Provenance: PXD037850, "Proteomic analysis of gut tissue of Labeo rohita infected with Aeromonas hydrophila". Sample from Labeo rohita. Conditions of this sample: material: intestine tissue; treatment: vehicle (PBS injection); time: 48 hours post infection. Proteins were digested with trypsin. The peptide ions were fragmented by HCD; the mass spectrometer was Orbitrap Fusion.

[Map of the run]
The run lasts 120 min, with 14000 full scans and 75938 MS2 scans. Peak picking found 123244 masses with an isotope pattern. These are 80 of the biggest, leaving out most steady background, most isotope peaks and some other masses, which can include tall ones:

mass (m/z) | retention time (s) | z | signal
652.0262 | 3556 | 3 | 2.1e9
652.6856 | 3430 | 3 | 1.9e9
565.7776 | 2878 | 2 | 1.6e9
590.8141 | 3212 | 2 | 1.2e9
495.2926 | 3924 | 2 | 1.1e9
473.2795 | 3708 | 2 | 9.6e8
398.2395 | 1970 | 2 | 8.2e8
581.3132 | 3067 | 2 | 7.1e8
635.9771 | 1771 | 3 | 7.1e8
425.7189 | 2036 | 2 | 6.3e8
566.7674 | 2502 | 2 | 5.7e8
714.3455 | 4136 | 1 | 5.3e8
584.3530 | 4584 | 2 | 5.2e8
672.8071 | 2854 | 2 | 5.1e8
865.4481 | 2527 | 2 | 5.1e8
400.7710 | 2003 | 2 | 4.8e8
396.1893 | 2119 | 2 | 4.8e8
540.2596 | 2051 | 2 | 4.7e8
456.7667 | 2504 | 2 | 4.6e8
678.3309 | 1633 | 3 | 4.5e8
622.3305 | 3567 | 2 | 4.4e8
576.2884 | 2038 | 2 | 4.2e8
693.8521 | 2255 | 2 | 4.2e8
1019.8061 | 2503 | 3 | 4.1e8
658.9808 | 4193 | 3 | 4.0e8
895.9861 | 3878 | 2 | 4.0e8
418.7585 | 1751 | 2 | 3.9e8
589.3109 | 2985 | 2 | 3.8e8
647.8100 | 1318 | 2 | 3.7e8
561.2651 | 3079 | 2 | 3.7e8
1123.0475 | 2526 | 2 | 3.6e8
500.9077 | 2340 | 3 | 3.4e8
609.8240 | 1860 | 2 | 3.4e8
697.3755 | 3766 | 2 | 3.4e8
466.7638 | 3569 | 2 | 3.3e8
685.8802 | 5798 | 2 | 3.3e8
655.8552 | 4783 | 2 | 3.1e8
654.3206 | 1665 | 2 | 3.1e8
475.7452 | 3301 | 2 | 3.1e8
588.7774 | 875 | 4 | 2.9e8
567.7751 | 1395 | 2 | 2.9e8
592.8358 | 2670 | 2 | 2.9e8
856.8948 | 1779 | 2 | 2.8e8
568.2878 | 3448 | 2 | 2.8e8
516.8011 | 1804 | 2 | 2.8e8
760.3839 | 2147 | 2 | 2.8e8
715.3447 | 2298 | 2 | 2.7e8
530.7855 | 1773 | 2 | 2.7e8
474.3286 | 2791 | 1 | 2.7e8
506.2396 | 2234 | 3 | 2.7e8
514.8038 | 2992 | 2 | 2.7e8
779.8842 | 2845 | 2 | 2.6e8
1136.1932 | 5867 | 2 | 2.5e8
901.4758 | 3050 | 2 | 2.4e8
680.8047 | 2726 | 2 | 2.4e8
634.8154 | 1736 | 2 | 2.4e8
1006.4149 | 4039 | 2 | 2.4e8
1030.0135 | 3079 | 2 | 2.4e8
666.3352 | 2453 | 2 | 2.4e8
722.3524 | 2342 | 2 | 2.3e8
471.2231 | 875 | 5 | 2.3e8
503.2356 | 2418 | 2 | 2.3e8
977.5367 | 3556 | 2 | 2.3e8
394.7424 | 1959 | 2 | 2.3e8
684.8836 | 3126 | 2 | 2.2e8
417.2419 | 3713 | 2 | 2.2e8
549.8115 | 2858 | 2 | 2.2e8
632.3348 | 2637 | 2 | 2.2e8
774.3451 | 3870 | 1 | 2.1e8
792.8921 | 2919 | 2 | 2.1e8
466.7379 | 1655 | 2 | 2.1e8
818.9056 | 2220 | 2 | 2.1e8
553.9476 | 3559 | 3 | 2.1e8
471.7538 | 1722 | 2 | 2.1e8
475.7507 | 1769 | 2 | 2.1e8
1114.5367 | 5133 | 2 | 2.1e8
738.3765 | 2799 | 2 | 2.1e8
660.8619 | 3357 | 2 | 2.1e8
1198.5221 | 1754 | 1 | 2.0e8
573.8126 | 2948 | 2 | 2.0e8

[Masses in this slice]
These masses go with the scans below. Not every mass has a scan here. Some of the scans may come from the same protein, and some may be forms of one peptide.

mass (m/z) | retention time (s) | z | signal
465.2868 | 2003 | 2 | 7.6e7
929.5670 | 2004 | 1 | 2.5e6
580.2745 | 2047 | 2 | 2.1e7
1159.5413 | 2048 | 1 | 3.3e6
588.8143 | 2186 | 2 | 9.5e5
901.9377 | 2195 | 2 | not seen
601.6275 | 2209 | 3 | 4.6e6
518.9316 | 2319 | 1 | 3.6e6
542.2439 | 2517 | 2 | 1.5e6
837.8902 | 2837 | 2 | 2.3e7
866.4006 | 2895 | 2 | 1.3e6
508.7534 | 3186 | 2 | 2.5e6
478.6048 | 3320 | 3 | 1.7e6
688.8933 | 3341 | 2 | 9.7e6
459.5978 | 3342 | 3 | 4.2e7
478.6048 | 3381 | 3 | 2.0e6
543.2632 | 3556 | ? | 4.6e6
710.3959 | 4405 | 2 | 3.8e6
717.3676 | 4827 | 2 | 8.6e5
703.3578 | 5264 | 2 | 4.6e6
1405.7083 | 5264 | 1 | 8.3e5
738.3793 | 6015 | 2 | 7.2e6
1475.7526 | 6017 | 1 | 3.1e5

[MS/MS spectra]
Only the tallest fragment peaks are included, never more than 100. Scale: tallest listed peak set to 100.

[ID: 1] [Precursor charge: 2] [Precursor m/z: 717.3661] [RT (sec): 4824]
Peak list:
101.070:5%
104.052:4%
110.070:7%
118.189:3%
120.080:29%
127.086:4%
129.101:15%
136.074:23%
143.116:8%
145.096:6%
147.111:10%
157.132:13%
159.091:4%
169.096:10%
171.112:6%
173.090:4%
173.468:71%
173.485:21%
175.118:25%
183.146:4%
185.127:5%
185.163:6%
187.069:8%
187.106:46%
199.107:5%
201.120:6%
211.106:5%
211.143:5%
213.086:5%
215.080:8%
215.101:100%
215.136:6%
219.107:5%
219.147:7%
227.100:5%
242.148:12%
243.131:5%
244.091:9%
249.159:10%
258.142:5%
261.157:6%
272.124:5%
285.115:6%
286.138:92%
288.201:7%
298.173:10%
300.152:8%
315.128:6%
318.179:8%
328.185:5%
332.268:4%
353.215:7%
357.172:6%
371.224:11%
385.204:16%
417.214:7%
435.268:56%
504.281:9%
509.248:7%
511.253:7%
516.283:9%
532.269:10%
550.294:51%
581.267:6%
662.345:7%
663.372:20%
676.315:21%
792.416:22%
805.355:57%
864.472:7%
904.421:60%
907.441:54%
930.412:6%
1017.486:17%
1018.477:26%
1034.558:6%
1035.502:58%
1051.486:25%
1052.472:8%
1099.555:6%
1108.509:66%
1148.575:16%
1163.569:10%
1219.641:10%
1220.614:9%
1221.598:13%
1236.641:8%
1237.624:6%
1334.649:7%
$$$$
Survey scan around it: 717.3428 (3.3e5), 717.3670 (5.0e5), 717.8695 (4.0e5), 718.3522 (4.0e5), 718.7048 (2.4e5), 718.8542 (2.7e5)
Matches:
- VDALQDEIN[Deamidated]FLR (0.99)
From: Keratin, type II cytoskeletal 8 (H4Q32_012268, A0ABQ8MPB2) (or a close relative)
Marked peaks: {"y1": 175.12, "y2": 288.20, "y3": 435.27, "y4": 550.29, "y5": 663.37, "y6": 792.42, "y7": 907.44, "y8": 1035.50, "y9": 1148.58, "y11": 1334.65, "b2": 215.10, "b3": 286.14, "y8-H2O": 1017.49, "y8-NH3": 1018.48, "y8-H2O++": 509.25, "a2": 187.11, "a3": 258.14, "internal-AL-CO": 157.13, "internal-AL": 185.13, "internal-DA": 187.07, "internal-EI-CO": 215.14, "internal-LQ": 242.15, "internal-EI": 243.13, "internal-QD": 244.09, "internal-FL": 261.16, "internal-DAL": 300.15, "internal-LQD": 357.17, "imm Q": 101.07, "imm F": 120.08}

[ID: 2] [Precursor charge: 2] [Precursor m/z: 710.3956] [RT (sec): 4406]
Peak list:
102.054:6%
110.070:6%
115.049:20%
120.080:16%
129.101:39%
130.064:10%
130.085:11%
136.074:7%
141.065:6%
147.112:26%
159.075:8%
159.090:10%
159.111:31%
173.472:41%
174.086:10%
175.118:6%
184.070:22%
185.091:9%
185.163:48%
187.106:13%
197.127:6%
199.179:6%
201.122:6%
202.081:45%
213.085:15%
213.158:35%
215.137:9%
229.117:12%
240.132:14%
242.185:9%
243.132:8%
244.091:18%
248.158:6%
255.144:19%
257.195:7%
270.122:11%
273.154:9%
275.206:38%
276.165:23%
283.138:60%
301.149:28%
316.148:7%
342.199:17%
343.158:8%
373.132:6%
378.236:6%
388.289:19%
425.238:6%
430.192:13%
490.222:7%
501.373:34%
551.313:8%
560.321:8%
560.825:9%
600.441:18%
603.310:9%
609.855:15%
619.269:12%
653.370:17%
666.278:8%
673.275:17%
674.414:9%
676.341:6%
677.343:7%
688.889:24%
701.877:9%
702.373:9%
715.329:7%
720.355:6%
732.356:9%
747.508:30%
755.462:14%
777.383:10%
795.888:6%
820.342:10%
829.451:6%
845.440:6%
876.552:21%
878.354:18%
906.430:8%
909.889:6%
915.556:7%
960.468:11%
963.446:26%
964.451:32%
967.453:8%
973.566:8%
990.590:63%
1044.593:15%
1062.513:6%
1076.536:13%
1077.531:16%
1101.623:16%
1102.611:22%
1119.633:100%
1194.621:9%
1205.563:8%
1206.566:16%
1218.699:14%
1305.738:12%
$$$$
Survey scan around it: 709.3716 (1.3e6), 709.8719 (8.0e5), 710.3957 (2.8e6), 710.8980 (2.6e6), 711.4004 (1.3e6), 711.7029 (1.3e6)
Matches:
- [Carbamyl]-ASVENEFVLLKK (0.90)
From: Keratin, type II cytoskeletal 8 (H4Q32_012268, A0ABQ8MPB2) (or a close relative)
Marked peaks: {"y1": 147.11, "y2": 275.21, "y3": 388.29, "y4": 501.37, "y5": 600.44, "y6": 747.51, "y7": 876.55, "y8": 990.59, "y9": 1119.63, "y9++": 560.32, "y10": 1218.70, "y10++": 609.86, "y11": 1305.74, "y11++": 653.37, "b1": 115.05, "b2": 202.08, "b3": 301.15, "b4": 430.19, "b6": 673.28, "b7": 820.34, "y1-H2O": 129.10, "y1-NH3": 130.09, "y2-H2O": 257.20, "y8-NH3": 973.57, "y9-H2O": 1101.62, "y9-NH3": 1102.61, "y9-H2O++": 551.31, "b2-H2O": 184.07, "b3-H2O": 283.14, "a2": 174.09, "a3": 273.15, "precursor-NH3++": 701.88, "internal-SV-CO": 159.11, "internal-VL-CO": 185.16, "internal-SV": 187.11, "internal-VE-CO": 201.12, "internal-VL": 213.16, "internal-VE": 229.12, "internal-LK": 242.19, "internal-EN": 244.09, "internal-SVE": 316.15, "internal-VEN": 343.16, "internal-ENE": 373.13, "imm E": 102.05, "imm F": 120.08, "y9++ M+1": 560.83, "precursor-NH3++ M+1": 702.37}

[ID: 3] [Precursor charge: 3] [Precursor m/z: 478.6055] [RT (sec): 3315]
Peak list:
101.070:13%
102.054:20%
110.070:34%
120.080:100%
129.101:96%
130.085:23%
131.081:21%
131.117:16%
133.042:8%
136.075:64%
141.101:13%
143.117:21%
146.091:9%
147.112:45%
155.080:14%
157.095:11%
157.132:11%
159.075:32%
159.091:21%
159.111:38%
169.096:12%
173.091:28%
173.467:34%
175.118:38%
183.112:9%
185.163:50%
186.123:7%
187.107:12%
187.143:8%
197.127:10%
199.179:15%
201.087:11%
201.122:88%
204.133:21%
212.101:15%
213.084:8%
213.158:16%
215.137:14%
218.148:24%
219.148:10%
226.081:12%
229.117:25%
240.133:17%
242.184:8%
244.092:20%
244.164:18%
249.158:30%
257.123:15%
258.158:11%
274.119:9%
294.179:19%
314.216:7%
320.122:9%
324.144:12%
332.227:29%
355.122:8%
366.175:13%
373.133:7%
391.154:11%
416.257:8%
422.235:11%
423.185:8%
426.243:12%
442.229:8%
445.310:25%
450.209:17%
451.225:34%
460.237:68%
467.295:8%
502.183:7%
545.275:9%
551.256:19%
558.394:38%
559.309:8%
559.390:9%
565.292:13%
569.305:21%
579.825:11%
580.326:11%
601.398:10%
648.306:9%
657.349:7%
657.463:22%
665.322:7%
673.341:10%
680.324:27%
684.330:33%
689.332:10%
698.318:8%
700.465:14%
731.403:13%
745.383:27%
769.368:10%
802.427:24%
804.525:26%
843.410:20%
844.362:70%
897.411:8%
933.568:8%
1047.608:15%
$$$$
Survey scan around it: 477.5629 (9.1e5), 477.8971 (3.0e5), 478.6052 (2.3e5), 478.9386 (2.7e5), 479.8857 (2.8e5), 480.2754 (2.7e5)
Matches:
- ASVENEFVLLK[Carbamidomethyl]K (0.75)
From: Keratin, type II cytoskeletal 8 (H4Q32_012268, A0ABQ8MPB2) (or a close relative), if the peptide is right
Marked peaks: {"y1": 147.11, "y2": 332.23, "y3": 445.31, "y4": 558.39, "y5": 657.46, "y6": 804.53, "y7": 933.57, "y7++": 467.30, "y8": 1047.61, "b2": 159.08, "y1-H2O": 129.10, "y1-NH3": 130.09, "y2-H2O": 314.22, "y9-H2O++": 579.83, "y9-NH3++": 580.33, "b3-H2O": 240.13, "a2": 131.08, "internal-ENE-H2O": 355.12, "internal-ENE": 373.13, "imm E": 102.05, "imm F": 120.08}

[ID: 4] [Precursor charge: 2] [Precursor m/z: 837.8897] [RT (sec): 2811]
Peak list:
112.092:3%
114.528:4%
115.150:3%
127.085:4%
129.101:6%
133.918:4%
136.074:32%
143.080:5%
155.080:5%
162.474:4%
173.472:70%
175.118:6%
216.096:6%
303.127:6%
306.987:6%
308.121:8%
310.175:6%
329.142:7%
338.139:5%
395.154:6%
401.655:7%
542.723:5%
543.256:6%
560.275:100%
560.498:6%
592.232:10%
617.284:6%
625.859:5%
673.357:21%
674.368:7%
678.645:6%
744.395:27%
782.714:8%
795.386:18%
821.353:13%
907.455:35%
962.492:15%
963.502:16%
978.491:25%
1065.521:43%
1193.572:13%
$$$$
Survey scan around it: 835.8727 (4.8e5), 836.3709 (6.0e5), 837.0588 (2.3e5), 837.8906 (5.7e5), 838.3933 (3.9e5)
Matches:
- SGYSSQSAYALPGGSSR (0.99)
From: Keratin, type II cytoskeletal 8 (H4Q32_012268, A0ABQ8MPB2) (or a close relative)
Marked peaks: {"y1": 175.12, "y6": 560.28, "y7": 673.36, "y8": 744.40, "y9": 907.46, "y10": 978.49, "y11": 1065.52, "y12": 1193.57, "b3": 308.12, "b4": 395.15, "b6-H2O": 592.23, "internal-PG-CO": 127.09, "internal-PG": 155.08, "internal-SQ": 216.10, "internal-SSQ": 303.13, "imm Y": 136.07}

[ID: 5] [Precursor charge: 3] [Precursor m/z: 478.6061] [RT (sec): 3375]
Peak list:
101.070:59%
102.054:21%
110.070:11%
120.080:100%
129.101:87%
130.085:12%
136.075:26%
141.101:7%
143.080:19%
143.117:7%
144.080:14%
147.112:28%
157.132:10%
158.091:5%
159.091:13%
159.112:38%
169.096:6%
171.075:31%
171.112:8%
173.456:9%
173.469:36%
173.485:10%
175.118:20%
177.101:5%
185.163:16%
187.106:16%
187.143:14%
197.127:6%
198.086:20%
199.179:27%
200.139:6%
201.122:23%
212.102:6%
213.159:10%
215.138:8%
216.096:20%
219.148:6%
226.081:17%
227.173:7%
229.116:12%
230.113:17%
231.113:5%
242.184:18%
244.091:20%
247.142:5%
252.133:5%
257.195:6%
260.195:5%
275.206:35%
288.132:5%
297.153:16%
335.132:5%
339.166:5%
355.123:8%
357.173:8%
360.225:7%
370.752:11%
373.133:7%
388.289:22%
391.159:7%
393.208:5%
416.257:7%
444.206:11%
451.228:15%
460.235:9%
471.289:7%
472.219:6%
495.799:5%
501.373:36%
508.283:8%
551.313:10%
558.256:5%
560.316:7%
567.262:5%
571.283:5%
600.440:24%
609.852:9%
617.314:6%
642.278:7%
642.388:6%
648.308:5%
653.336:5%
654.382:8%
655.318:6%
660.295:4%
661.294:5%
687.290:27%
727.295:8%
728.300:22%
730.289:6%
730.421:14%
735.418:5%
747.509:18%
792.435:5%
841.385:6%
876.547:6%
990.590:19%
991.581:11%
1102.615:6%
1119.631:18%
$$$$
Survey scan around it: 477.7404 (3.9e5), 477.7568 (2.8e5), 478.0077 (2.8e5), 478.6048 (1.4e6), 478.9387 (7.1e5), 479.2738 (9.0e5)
Compared with scan 2, this peptide measures about 14.02 Da heavier. Recurring here: that scan's y4, y5, y6, y7, y8, y9, y9++ and y10++. Moved by the same mass: that scan's b2 to 216.10, b4 to 444.21, b6 to 687.29.
Matches:
- [Carbamidomethyl]-ASVENEFVLLKK (0.70)
From: Keratin, type II cytoskeletal 8 (H4Q32_012268, A0ABQ8MPB2) (or a close relative), if the peptide is right
Marked peaks: {"y1": 147.11, "y2": 275.21, "y3": 388.29, "y4": 501.37, "y5": 600.44, "y6": 747.51, "y7": 876.55, "y8": 990.59, "y8++": 495.80, "y9": 1119.63, "y9++": 560.32, "y10++": 609.85, "b2": 216.10, "b4": 444.21, "b6": 687.29, "y1-H2O": 129.10, "y1-NH3": 130.09, "y2-H2O": 257.20, "y9-NH3": 1102.62, "y9-H2O++": 551.31, "b2-H2O": 198.09, "b3-H2O": 297.15, "a1": 101.07, "internal-ENE-H2O": 355.12, "internal-FVL": 360.23, "internal-ENE": 373.13, "internal-NEF": 391.16, "imm E": 102.05, "imm F": 120.08}

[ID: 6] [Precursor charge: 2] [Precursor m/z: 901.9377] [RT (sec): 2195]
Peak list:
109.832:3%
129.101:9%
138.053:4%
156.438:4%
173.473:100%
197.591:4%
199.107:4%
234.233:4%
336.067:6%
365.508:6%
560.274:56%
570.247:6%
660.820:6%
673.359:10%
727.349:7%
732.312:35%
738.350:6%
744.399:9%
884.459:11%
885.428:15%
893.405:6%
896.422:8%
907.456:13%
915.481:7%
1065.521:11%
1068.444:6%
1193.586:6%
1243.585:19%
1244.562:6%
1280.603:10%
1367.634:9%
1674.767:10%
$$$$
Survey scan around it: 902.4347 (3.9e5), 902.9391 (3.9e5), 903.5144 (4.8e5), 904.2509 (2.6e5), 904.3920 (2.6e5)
Against scan 4, this peptide measures about 128.10 Da heavier. The peaks in common include scan 4's y6, y7, y8, y9, y11 and y12.
Matches:
- KSGYSSQSAYALPGGSSR (0.99)
From: Keratin, type II cytoskeletal 8 (H4Q32_012268, A0ABQ8MPB2) (or a close relative)
Marked peaks: {"y6": 560.27, "y7": 673.36, "y8": 744.40, "y9": 907.46, "y11": 1065.52, "y12": 1193.59, "y13": 1280.60, "y14": 1367.63, "y17": 1674.77, "b7": 738.35, "b9": 896.42, "b12": 1243.59, "b2-NH3": 199.11, "precursor-NH3++": 893.41}

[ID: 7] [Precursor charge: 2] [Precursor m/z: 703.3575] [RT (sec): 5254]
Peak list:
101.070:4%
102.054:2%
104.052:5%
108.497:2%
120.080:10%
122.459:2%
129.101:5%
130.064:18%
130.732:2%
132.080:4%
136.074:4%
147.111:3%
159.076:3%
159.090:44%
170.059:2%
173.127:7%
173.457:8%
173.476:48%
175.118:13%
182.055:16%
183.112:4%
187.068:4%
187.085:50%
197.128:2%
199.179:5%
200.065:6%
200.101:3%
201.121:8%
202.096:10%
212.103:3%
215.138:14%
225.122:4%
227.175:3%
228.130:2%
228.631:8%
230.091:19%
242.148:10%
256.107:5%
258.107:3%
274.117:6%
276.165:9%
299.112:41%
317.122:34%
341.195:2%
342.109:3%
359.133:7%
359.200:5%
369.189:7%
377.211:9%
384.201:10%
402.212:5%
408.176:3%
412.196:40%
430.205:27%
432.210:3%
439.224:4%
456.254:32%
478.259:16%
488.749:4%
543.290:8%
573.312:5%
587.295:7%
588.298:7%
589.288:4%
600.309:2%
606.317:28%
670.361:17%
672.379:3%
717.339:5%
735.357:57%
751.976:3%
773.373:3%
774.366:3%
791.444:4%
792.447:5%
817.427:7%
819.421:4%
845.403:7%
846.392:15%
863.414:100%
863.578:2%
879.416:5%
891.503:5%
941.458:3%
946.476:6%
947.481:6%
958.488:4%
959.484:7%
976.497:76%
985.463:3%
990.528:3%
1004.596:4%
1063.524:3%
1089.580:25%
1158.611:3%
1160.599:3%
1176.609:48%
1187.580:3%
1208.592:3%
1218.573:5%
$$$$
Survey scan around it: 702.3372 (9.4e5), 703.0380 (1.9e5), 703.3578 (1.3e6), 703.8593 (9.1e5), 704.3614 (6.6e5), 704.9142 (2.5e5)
Matches:
- [Carbamyl]-WSLLQEQTTTR (0.90)
From: Keratin, type II cytoskeletal 8 (H4Q32_012268, A0ABQ8MPB2) (or a close relative)
Marked peaks: {"y1": 175.12, "y2": 276.17, "y3": 377.21, "y4": 478.26, "y5": 606.32, "y6": 735.36, "y7": 863.41, "y7++": 432.21, "y8": 976.50, "y8++": 488.75, "y9": 1089.58, "y10": 1176.61, "b1": 230.09, "b2": 317.12, "b3": 430.21, "b4": 543.29, "y3-H2O": 359.20, "y5-NH3": 589.29, "y7-H2O": 845.40, "y7-NH3": 846.39, "y8-H2O": 958.49, "y10-H2O": 1158.61, "b2-H2O": 299.11, "b3-H2O": 412.20, "a1": 202.10, "a3": 402.21, "internal-SL-CO": 173.13, "internal-SL-H2O": 183.11, "internal-LL-CO": 199.18, "internal-SL": 201.12, "internal-LL": 227.18, "internal-LQ": 242.15, "internal-QE": 258.11, "imm Q": 101.07, "imm E": 102.05, "imm W": 159.09}

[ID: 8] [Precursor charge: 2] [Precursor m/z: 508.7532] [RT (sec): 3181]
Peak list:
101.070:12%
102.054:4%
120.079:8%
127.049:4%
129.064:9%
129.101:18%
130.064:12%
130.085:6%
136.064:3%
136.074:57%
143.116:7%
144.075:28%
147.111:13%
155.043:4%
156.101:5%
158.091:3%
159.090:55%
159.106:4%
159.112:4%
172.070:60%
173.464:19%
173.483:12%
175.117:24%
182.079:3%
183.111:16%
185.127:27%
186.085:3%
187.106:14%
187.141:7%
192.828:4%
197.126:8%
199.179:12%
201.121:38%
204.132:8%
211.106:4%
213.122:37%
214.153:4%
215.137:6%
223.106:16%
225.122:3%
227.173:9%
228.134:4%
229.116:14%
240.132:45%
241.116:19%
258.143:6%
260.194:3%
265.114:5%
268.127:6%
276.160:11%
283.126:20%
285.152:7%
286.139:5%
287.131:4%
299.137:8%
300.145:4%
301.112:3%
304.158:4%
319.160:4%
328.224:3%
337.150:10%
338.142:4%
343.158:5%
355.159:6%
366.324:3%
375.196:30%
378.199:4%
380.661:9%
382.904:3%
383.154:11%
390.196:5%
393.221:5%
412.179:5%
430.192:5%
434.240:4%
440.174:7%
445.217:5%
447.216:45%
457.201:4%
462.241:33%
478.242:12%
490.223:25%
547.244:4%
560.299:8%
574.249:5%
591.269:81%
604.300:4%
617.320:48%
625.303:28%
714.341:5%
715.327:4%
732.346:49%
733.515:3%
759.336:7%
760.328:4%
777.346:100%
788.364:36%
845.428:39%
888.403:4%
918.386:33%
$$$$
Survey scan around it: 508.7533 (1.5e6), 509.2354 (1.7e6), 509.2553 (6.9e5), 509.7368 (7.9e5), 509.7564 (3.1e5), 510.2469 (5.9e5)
Matches:
- [Carbamyl]-QLDGLGNEK (0.80)
From: Keratin, type II cytoskeletal 8 (H4Q32_012268, A0ABQ8MPB2) (or a close relative), if the peptide is right
Marked peaks: {"y1": 147.11, "y3": 390.20, "y4": 447.22, "y5": 560.30, "y6": 617.32, "y7": 732.35, "y8": 845.43, "b1": 172.07, "b2": 285.15, "b4": 457.20, "y1-H2O": 129.10, "y1-NH3": 130.09, "y2-H2O": 258.14, "y4-NH3": 430.19, "y7-H2O": 714.34, "y7-NH3": 715.33, "b2-NH3": 268.13, "b3-NH3": 383.15, "b4-NH3": 440.17, "a1": 144.08, "internal-GLG": 228.13, "internal-LDG": 286.14, "internal-GNE": 301.11, "internal-DGLG": 343.16, "imm Q": 101.07, "imm E": 102.05}

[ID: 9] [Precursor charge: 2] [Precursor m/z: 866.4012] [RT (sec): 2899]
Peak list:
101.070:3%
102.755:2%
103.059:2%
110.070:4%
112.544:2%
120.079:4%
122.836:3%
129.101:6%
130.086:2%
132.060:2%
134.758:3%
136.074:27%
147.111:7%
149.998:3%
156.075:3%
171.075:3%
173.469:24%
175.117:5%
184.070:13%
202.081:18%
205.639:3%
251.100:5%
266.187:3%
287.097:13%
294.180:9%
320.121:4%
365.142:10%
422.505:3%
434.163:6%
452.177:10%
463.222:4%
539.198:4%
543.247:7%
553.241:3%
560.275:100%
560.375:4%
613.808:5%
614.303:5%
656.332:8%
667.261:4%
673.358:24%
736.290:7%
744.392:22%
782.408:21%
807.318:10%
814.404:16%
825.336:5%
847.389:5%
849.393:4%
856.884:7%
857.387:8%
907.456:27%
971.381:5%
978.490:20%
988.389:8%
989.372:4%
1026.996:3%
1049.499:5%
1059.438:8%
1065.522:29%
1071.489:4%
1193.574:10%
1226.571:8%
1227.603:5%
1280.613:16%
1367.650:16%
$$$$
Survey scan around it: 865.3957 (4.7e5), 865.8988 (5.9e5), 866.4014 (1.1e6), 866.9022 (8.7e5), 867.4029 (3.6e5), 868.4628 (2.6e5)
Relative to scan 4, the neutral mass is about 57.02 Da heavier. The peaks in common include scan 4's y1, y6, y7, y8, y9, y10, y11 and y12. Shifted by that mass: scan 4's b3 to 365.14, b4 to 452.18.
Matches:
- [Carbamidomethyl]-SGYSSQSAYALPGGSSR (0.70)
From: Keratin, type II cytoskeletal 8 (H4Q32_012268, A0ABQ8MPB2) (or a close relative), if the peptide is right
Marked peaks: {"y1": 175.12, "y5": 463.22, "y6": 560.28, "y7": 673.36, "y8": 744.39, "y9": 907.46, "y10": 978.49, "y11": 1065.52, "y12": 1193.57, "y13": 1280.61, "y14": 1367.65, "b2": 202.08, "b3": 365.14, "b4": 452.18, "b5": 539.20, "b6": 667.26, "b8": 825.34, "b9": 988.39, "b10": 1059.44, "y6-NH3": 543.25, "y7-NH3": 656.33, "b2-H2O": 184.07, "b4-H2O": 434.16, "b7-H2O": 736.29, "b8-H2O": 807.32, "precursor-H2O++": 857.39, "internal-YS": 251.10, "imm Q": 101.07, "imm Y": 136.07}

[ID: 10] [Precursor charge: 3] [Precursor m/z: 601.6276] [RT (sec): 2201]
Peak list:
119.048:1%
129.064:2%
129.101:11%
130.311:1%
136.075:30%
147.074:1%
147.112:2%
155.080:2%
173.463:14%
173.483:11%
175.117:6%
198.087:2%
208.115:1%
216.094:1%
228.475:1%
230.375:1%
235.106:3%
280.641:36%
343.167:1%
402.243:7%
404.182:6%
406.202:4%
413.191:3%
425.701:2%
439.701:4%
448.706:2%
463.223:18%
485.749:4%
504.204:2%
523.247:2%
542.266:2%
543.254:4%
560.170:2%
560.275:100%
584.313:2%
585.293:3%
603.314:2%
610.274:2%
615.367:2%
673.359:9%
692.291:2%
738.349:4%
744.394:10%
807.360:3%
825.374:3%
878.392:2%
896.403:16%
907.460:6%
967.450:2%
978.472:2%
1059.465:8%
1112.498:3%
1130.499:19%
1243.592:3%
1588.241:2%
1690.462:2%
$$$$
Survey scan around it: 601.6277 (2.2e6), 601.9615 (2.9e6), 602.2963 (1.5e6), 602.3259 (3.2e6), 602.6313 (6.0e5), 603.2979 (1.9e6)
Same neutral mass as scan 6, at another charge and at about the same time. Recurring here: that scan's b7, b9, b12, y6, y7, y8 and y9.
Matches:
- KSGYSSQSAYALPGGSSR (0.99)
From: Keratin, type II cytoskeletal 8 (H4Q32_012268, A0ABQ8MPB2) (or a close relative)
Marked peaks: {"y1": 175.12, "y4": 406.20, "y5": 463.22, "y6": 560.28, "y6++": 280.64, "y7": 673.36, "y8": 744.39, "y9": 907.46, "b5": 523.25, "b6": 610.27, "b7": 738.35, "b8": 825.37, "b8++": 413.19, "b9": 896.40, "b9++": 448.71, "b10": 1059.47, "b11": 1130.50, "b12": 1243.59, "y6-H2O": 542.27, "y6-NH3": 543.25, "b8-H2O": 807.36, "b8-H2O++": 404.18, "b9-H2O": 878.39, "b9-H2O++": 439.70, "b11-H2O": 1112.50, "internal-PG": 155.08, "internal-SQ-H2O": 198.09, "internal-SQ": 216.09, "internal-AY": 235.11, "imm Y": 136.08}

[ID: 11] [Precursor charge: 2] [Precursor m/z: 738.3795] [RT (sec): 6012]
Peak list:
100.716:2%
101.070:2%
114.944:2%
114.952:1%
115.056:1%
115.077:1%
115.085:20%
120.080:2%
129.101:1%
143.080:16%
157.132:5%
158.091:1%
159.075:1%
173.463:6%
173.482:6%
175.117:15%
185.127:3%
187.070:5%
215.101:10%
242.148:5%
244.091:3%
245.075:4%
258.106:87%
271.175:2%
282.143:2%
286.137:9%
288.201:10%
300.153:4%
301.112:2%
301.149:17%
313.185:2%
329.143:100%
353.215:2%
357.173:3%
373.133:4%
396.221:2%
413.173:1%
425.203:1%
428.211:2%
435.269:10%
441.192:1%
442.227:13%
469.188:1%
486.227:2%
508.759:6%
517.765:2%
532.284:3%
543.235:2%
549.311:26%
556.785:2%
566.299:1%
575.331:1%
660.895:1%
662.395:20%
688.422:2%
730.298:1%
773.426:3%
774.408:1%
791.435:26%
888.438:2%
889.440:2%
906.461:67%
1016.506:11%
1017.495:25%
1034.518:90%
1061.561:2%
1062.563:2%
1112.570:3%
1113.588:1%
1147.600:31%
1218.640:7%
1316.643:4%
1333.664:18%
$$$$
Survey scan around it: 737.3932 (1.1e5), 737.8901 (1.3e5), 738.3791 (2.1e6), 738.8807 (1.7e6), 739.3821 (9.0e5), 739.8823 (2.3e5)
Compared with scan 1, the neutral mass is about 42.03 Da heavier. Shared peaks include that scan's y1, y2 and y3.
Matches:
- [Carbamyl]-VDALQDEINFLR (0.85)
From: Keratin, type II cytoskeletal 8 (H4Q32_012268, A0ABQ8MPB2) (or a close relative)
Marked peaks: {"y1": 175.12, "y2": 288.20, "y3": 435.27, "y4": 549.31, "y5": 662.40, "y6": 791.44, "y6++": 396.22, "y7": 906.46, "y8": 1034.52, "y8++": 517.77, "y9": 1147.60, "y10": 1218.64, "y11": 1333.66, "b1": 143.08, "b2": 258.11, "b3": 329.14, "b4": 442.23, "y1-NH3": 158.09, "y2-NH3": 271.18, "y4-NH3": 532.28, "y6-H2O": 773.43, "y6-NH3": 774.41, "y7-NH3": 889.44, "y8-H2O": 1016.51, "y8-NH3": 1017.50, "y8-H2O++": 508.76, "y11-NH3": 1316.64, "a1": 115.09, "a3": 301.15, "internal-AL-CO": 157.13, "internal-DA-CO": 159.08, "internal-AL": 185.13, "internal-DA": 187.07, "internal-LQ": 242.15, "internal-QD": 244.09, "internal-DE": 245.08, "internal-DAL": 300.15, "internal-ALQ": 313.19, "internal-LQD": 357.17, "internal-QDE": 373.13, "internal-DALQ": 428.21, "imm Q": 101.07, "imm F": 120.08}

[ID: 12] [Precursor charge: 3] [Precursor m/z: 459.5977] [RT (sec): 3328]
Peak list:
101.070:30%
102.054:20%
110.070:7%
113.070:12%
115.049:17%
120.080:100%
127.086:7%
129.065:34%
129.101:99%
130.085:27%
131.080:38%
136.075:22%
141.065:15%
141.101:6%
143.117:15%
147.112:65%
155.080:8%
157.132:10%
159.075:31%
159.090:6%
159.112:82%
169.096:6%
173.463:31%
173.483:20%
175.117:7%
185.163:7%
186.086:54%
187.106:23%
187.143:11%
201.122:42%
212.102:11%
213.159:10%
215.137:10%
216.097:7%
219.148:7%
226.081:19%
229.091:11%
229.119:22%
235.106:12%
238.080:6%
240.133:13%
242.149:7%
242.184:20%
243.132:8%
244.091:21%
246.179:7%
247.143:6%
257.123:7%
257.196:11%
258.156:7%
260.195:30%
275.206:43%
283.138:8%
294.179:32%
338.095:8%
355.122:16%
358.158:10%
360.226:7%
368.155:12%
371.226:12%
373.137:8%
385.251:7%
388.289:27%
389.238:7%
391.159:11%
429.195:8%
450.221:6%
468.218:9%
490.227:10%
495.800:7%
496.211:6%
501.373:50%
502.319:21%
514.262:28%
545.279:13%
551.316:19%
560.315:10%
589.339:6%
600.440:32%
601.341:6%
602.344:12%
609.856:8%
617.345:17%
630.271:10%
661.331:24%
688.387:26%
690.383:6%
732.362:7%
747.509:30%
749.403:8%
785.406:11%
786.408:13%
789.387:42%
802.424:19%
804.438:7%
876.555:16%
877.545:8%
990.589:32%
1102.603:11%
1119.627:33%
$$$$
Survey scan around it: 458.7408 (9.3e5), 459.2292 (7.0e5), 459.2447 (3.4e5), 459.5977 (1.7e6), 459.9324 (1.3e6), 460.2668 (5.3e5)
Relative to scan 2, this peptide measures about 43.01 Da lighter. Recurring here: that scan's y4, y5, y6, y7, y8, y9, y9++ and y10++. Shifted by that mass: scan 2's b2 to 159.08, b6 to 630.27.
Matches:
- ASVENEFVLLKK (0.99)
From: Keratin, type II cytoskeletal 8 (H4Q32_012268, A0ABQ8MPB2) (or a close relative)
Marked peaks: {"y1": 147.11, "y2": 275.21, "y3": 388.29, "y4": 501.37, "y5": 600.44, "y6": 747.51, "y7": 876.56, "y8": 990.59, "y8++": 495.80, "y9": 1119.63, "y9++": 560.32, "y10++": 609.86, "b2": 159.08, "b6": 630.27, "y1-H2O": 129.10, "y1-NH3": 130.09, "y2-H2O": 257.20, "y9-NH3": 1102.60, "y9-H2O++": 551.32, "y10-NH3++": 601.34, "b2-H2O": 141.07, "b3-H2O": 240.13, "a2": 131.08, "internal-FVL": 360.23, "internal-NEF": 391.16, "internal-NEFV": 490.23, "imm E": 102.05, "imm F": 120.08}

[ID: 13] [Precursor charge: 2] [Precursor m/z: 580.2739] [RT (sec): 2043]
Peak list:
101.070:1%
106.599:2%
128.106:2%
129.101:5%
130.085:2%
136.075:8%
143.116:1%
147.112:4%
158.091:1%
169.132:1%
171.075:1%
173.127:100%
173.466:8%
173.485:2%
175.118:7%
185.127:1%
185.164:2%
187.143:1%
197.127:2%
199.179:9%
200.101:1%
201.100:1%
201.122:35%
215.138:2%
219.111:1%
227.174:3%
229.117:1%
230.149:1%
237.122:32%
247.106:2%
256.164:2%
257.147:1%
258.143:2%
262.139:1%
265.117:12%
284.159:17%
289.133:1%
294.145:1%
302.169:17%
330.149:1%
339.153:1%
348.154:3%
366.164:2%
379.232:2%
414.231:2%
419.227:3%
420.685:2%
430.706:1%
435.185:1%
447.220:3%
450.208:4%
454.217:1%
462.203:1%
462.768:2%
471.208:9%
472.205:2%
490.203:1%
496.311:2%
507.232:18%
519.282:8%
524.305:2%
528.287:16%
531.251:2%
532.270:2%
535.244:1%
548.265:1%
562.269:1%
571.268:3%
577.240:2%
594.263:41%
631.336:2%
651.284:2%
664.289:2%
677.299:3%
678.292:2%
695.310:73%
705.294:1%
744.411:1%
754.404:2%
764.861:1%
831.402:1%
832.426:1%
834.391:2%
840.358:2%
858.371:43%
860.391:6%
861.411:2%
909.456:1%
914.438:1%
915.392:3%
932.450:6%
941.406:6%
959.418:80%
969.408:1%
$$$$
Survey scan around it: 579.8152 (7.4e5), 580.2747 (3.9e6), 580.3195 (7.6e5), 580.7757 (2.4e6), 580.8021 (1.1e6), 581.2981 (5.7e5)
Matches:
- SITYTSGGSMR (0.99)
From: Keratin, type II cytoskeletal 8 (H4Q32_012268, A0ABQ8MPB2) (or a close relative)
Marked peaks: {"y1": 175.12, "y4": 450.21, "y5": 507.23, "y6": 594.26, "y7": 695.31, "y7++": 348.15, "y8": 858.37, "y9": 959.42, "b2": 201.12, "b3": 302.17, "y1-NH3": 158.09, "y2-NH3": 289.13, "y5-NH3": 490.20, "y6-NH3": 577.24, "y7-H2O": 677.30, "y7-H2O++": 339.15, "y8-H2O": 840.36, "y8-H2O++": 420.69, "y9-H2O": 941.41, "y9-H2O++": 471.21, "b3-H2O": 284.16, "b4-H2O": 447.22, "b5-H2O": 548.27, "a2": 173.13, "precursor-H2O++": 571.27, "internal-IT-CO": 187.14, "internal-IT-H2O": 197.13, "internal-IT": 215.14, "internal-TY-CO": 237.12, "internal-TY-H2O": 247.11, "internal-TY": 265.12, "internal-TYT": 366.16, "imm Y": 136.08}

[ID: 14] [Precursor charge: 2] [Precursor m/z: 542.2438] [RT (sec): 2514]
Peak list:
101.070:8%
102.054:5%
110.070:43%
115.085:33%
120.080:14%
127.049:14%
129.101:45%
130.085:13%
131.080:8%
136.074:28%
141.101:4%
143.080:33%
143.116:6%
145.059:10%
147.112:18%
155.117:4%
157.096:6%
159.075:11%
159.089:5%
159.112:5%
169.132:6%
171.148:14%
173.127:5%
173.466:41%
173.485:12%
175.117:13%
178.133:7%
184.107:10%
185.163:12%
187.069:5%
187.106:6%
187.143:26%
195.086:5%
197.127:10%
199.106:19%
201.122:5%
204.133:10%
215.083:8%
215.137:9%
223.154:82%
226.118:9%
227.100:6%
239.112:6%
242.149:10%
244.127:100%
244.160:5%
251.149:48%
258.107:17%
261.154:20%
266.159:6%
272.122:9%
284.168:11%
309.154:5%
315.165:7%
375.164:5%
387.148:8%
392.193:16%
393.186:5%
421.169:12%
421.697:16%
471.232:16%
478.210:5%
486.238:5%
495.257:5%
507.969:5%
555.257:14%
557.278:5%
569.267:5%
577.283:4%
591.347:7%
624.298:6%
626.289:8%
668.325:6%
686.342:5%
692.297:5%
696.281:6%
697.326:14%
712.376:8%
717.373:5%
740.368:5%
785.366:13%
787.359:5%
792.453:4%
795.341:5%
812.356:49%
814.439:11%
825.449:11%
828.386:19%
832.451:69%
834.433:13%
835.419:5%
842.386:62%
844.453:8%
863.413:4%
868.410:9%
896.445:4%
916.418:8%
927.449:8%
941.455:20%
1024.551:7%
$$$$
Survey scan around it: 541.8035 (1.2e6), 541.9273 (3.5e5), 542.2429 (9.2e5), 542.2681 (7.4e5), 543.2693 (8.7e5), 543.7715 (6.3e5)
Matches:
- [Carbamidomethyl]-DVDAAYMNK (0.65)
- D[Carbamidomethyl]VDAAYMNK (0.05)
The site of the modification is ambiguous.
From: Keratin, type II cytoskeletal 8 (H4Q32_012268, A0ABQ8MPB2) (or a close relative), if the peptide is right
Marked peaks under the best match: {"y1": 147.11, "y2": 261.15, "y3": 392.19, "y4": 555.26, "y5": 626.29, "y6": 697.33, "y7": 812.36, "b2": 272.12, "b3": 387.15, "y1-H2O": 129.10, "y1-NH3": 130.09, "y3-NH3": 375.16, "a1": 145.06, "a2": 244.13, "internal-DAA": 258.11, "internal-DAAY": 421.17, "imm Y": 136.07}

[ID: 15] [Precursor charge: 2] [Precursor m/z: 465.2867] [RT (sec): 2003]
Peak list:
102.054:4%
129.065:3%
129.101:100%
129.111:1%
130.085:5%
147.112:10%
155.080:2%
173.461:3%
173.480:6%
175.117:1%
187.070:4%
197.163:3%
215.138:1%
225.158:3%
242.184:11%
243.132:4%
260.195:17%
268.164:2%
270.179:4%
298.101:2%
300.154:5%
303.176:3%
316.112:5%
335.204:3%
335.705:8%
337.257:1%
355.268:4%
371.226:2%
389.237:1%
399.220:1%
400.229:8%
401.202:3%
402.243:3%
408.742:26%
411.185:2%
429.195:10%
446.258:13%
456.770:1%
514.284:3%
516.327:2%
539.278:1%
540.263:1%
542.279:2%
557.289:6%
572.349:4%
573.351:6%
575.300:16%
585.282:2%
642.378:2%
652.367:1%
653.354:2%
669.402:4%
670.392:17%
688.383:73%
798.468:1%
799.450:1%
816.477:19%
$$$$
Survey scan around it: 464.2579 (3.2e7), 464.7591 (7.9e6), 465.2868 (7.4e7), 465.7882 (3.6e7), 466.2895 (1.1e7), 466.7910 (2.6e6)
Matches:
- IKLEGELK (0.99)
From: Keratin, type II cytoskeletal 8 (H4Q32_012268, A0ABQ8MPB2) (or a close relative)
Marked peaks: {"y1": 147.11, "y2": 260.20, "y3": 389.24, "y4": 446.26, "y5": 575.30, "y6": 688.38, "y7": 816.48, "y7++": 408.74, "b2": 242.18, "b3": 355.27, "y1-H2O": 129.10, "y1-NH3": 130.09, "y3-H2O": 371.23, "y5-H2O": 557.29, "y7-H2O": 798.47, "y7-NH3": 799.45, "y7-NH3++": 400.23, "b2-NH3": 225.16, "b3-H2O": 337.26, "b6-H2O": 652.37, "precursor-NH3++": 456.77, "internal-EG": 187.07, "internal-LE-CO": 215.14, "internal-LE": 243.13, "internal-EGE-H2O": 298.10, "internal-LEG": 300.15, "internal-EGE": 316.11, "internal-LEGE": 429.20, "imm E": 102.05}
Further peaks fit a co-eluting peptide: AGEPGLVGAR (2+), giving b2 129.07, y1 175.12, y3 303.18, y4 402.24, y6 572.35, y7 669.40

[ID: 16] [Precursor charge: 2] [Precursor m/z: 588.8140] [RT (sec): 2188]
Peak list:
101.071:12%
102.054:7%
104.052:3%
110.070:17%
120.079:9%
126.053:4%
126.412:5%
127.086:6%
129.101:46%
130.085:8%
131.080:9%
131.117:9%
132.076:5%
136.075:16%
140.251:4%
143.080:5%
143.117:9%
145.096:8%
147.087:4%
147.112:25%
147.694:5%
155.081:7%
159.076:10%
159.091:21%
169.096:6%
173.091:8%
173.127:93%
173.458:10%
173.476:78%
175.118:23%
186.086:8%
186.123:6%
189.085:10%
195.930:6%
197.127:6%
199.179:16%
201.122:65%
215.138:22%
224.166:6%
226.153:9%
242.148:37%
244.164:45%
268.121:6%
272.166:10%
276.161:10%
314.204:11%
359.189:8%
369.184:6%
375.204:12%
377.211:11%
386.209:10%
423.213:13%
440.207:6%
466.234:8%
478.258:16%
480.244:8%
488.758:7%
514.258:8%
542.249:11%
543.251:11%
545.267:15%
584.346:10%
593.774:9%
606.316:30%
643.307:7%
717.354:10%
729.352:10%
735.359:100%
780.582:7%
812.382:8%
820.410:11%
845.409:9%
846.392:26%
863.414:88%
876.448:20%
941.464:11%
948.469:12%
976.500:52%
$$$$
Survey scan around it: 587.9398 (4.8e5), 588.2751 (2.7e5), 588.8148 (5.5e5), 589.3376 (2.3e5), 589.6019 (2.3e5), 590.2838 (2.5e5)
Against scan 7, this peptide measures about 229.09 Da lighter. The peaks in common include that scan's y2, y3, y4, y5, y6, y7, y8 and y8++. Shifted by that mass: that scan's b3 to 201.12 (b2 here), b4 to 314.20 (b3 here).
Matches:
- SLLQEQTTTR (0.99)
From: Keratin, type II cytoskeletal 8 (H4Q32_012268, A0ABQ8MPB2) (or a close relative)
Marked peaks: {"y1": 175.12, "y2": 276.16, "y3": 377.21, "y4": 478.26, "y5": 606.32, "y6": 735.36, "y7": 863.41, "y8": 976.50, "y8++": 488.76, "b2": 201.12, "b3": 314.20, "y6-H2O": 717.35, "y7-H2O": 845.41, "y7-NH3": 846.39, "y8-NH3++": 480.24, "a2": 173.13, "internal-LQ": 242.15, "imm Q": 101.07, "imm E": 102.05}

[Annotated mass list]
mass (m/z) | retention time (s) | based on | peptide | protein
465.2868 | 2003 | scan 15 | IKLEGELK | Keratin, type II cytoskeletal 8 (A0ABQ8MPB2) (or a close relative)
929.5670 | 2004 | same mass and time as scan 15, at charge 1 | IKLEGELK | Keratin, type II cytoskeletal 8 (A0ABQ8MPB2) (or a close relative)
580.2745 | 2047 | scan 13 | SITYTSGGSMR | Keratin, type II cytoskeletal 8 (A0ABQ8MPB2) (or a close relative)
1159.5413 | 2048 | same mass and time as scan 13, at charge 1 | SITYTSGGSMR | Keratin, type II cytoskeletal 8 (A0ABQ8MPB2) (or a close relative)
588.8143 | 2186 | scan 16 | SLLQEQTTTR | Keratin, type II cytoskeletal 8 (A0ABQ8MPB2) (or a close relative)
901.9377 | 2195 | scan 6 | KSGYSSQSAYALPGGSSR | Keratin, type II cytoskeletal 8 (A0ABQ8MPB2) (or a close relative)
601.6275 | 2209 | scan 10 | KSGYSSQSAYALPGGSSR | Keratin, type II cytoskeletal 8 (A0ABQ8MPB2) (or a close relative)
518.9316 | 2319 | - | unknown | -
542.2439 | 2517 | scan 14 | [Carbamidomethyl]-DVDAAYMNK (uncertain) | Keratin, type II cytoskeletal 8 (A0ABQ8MPB2) (or a close relative), if the peptide is right
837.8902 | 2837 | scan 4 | SGYSSQSAYALPGGSSR | Keratin, type II cytoskeletal 8 (A0ABQ8MPB2) (or a close relative)
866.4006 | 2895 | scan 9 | [Carbamidomethyl]-SGYSSQSAYALPGGSSR (uncertain) | Keratin, type II cytoskeletal 8 (A0ABQ8MPB2) (or a close relative), if the peptide is right
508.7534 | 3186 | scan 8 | [Carbamyl]-QLDGLGNEK (uncertain) | Keratin, type II cytoskeletal 8 (A0ABQ8MPB2) (or a close relative), if the peptide is right
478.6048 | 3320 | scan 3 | ASVENEFVLLK[Carbamidomethyl]K (uncertain) | Keratin, type II cytoskeletal 8 (A0ABQ8MPB2) (or a close relative), if the peptide is right
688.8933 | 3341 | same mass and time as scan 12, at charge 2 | ASVENEFVLLKK | Keratin, type II cytoskeletal 8 (A0ABQ8MPB2) (or a close relative)
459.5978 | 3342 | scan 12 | ASVENEFVLLKK | Keratin, type II cytoskeletal 8 (A0ABQ8MPB2) (or a close relative)
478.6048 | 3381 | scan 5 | [Carbamidomethyl]-ASVENEFVLLKK (uncertain) | Keratin, type II cytoskeletal 8 (A0ABQ8MPB2) (or a close relative), if the peptide is right
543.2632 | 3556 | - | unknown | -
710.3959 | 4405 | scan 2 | [Carbamyl]-ASVENEFVLLKK | Keratin, type II cytoskeletal 8 (A0ABQ8MPB2) (or a close relative)
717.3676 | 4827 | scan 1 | VDALQDEIN[Deamidated]FLR | Keratin, type II cytoskeletal 8 (A0ABQ8MPB2) (or a close relative)
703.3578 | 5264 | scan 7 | [Carbamyl]-WSLLQEQTTTR | Keratin, type II cytoskeletal 8 (A0ABQ8MPB2) (or a close relative)
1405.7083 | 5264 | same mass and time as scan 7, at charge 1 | [Carbamyl]-WSLLQEQTTTR | Keratin, type II cytoskeletal 8 (A0ABQ8MPB2) (or a close relative)
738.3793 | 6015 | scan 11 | [Carbamyl]-VDALQDEINFLR | Keratin, type II cytoskeletal 8 (A0ABQ8MPB2) (or a close relative)
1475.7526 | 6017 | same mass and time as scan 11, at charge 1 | [Carbamyl]-VDALQDEINFLR | Keratin, type II cytoskeletal 8 (A0ABQ8MPB2) (or a close relative)

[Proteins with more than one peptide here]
- Scans 1, 2, 4, 6, 7, 10, 11, 12, 13, 15 and 16: 8 peptides of Keratin, type II cytoskeletal 8 (H4Q32_012268, A0ABQ8MPB2). These scans cover residues 5-33, 158-168, 194-201, 222-233 and 249-260 of its 508 residues. Scans 3, 5, 8, 9 and 14 may belong here too.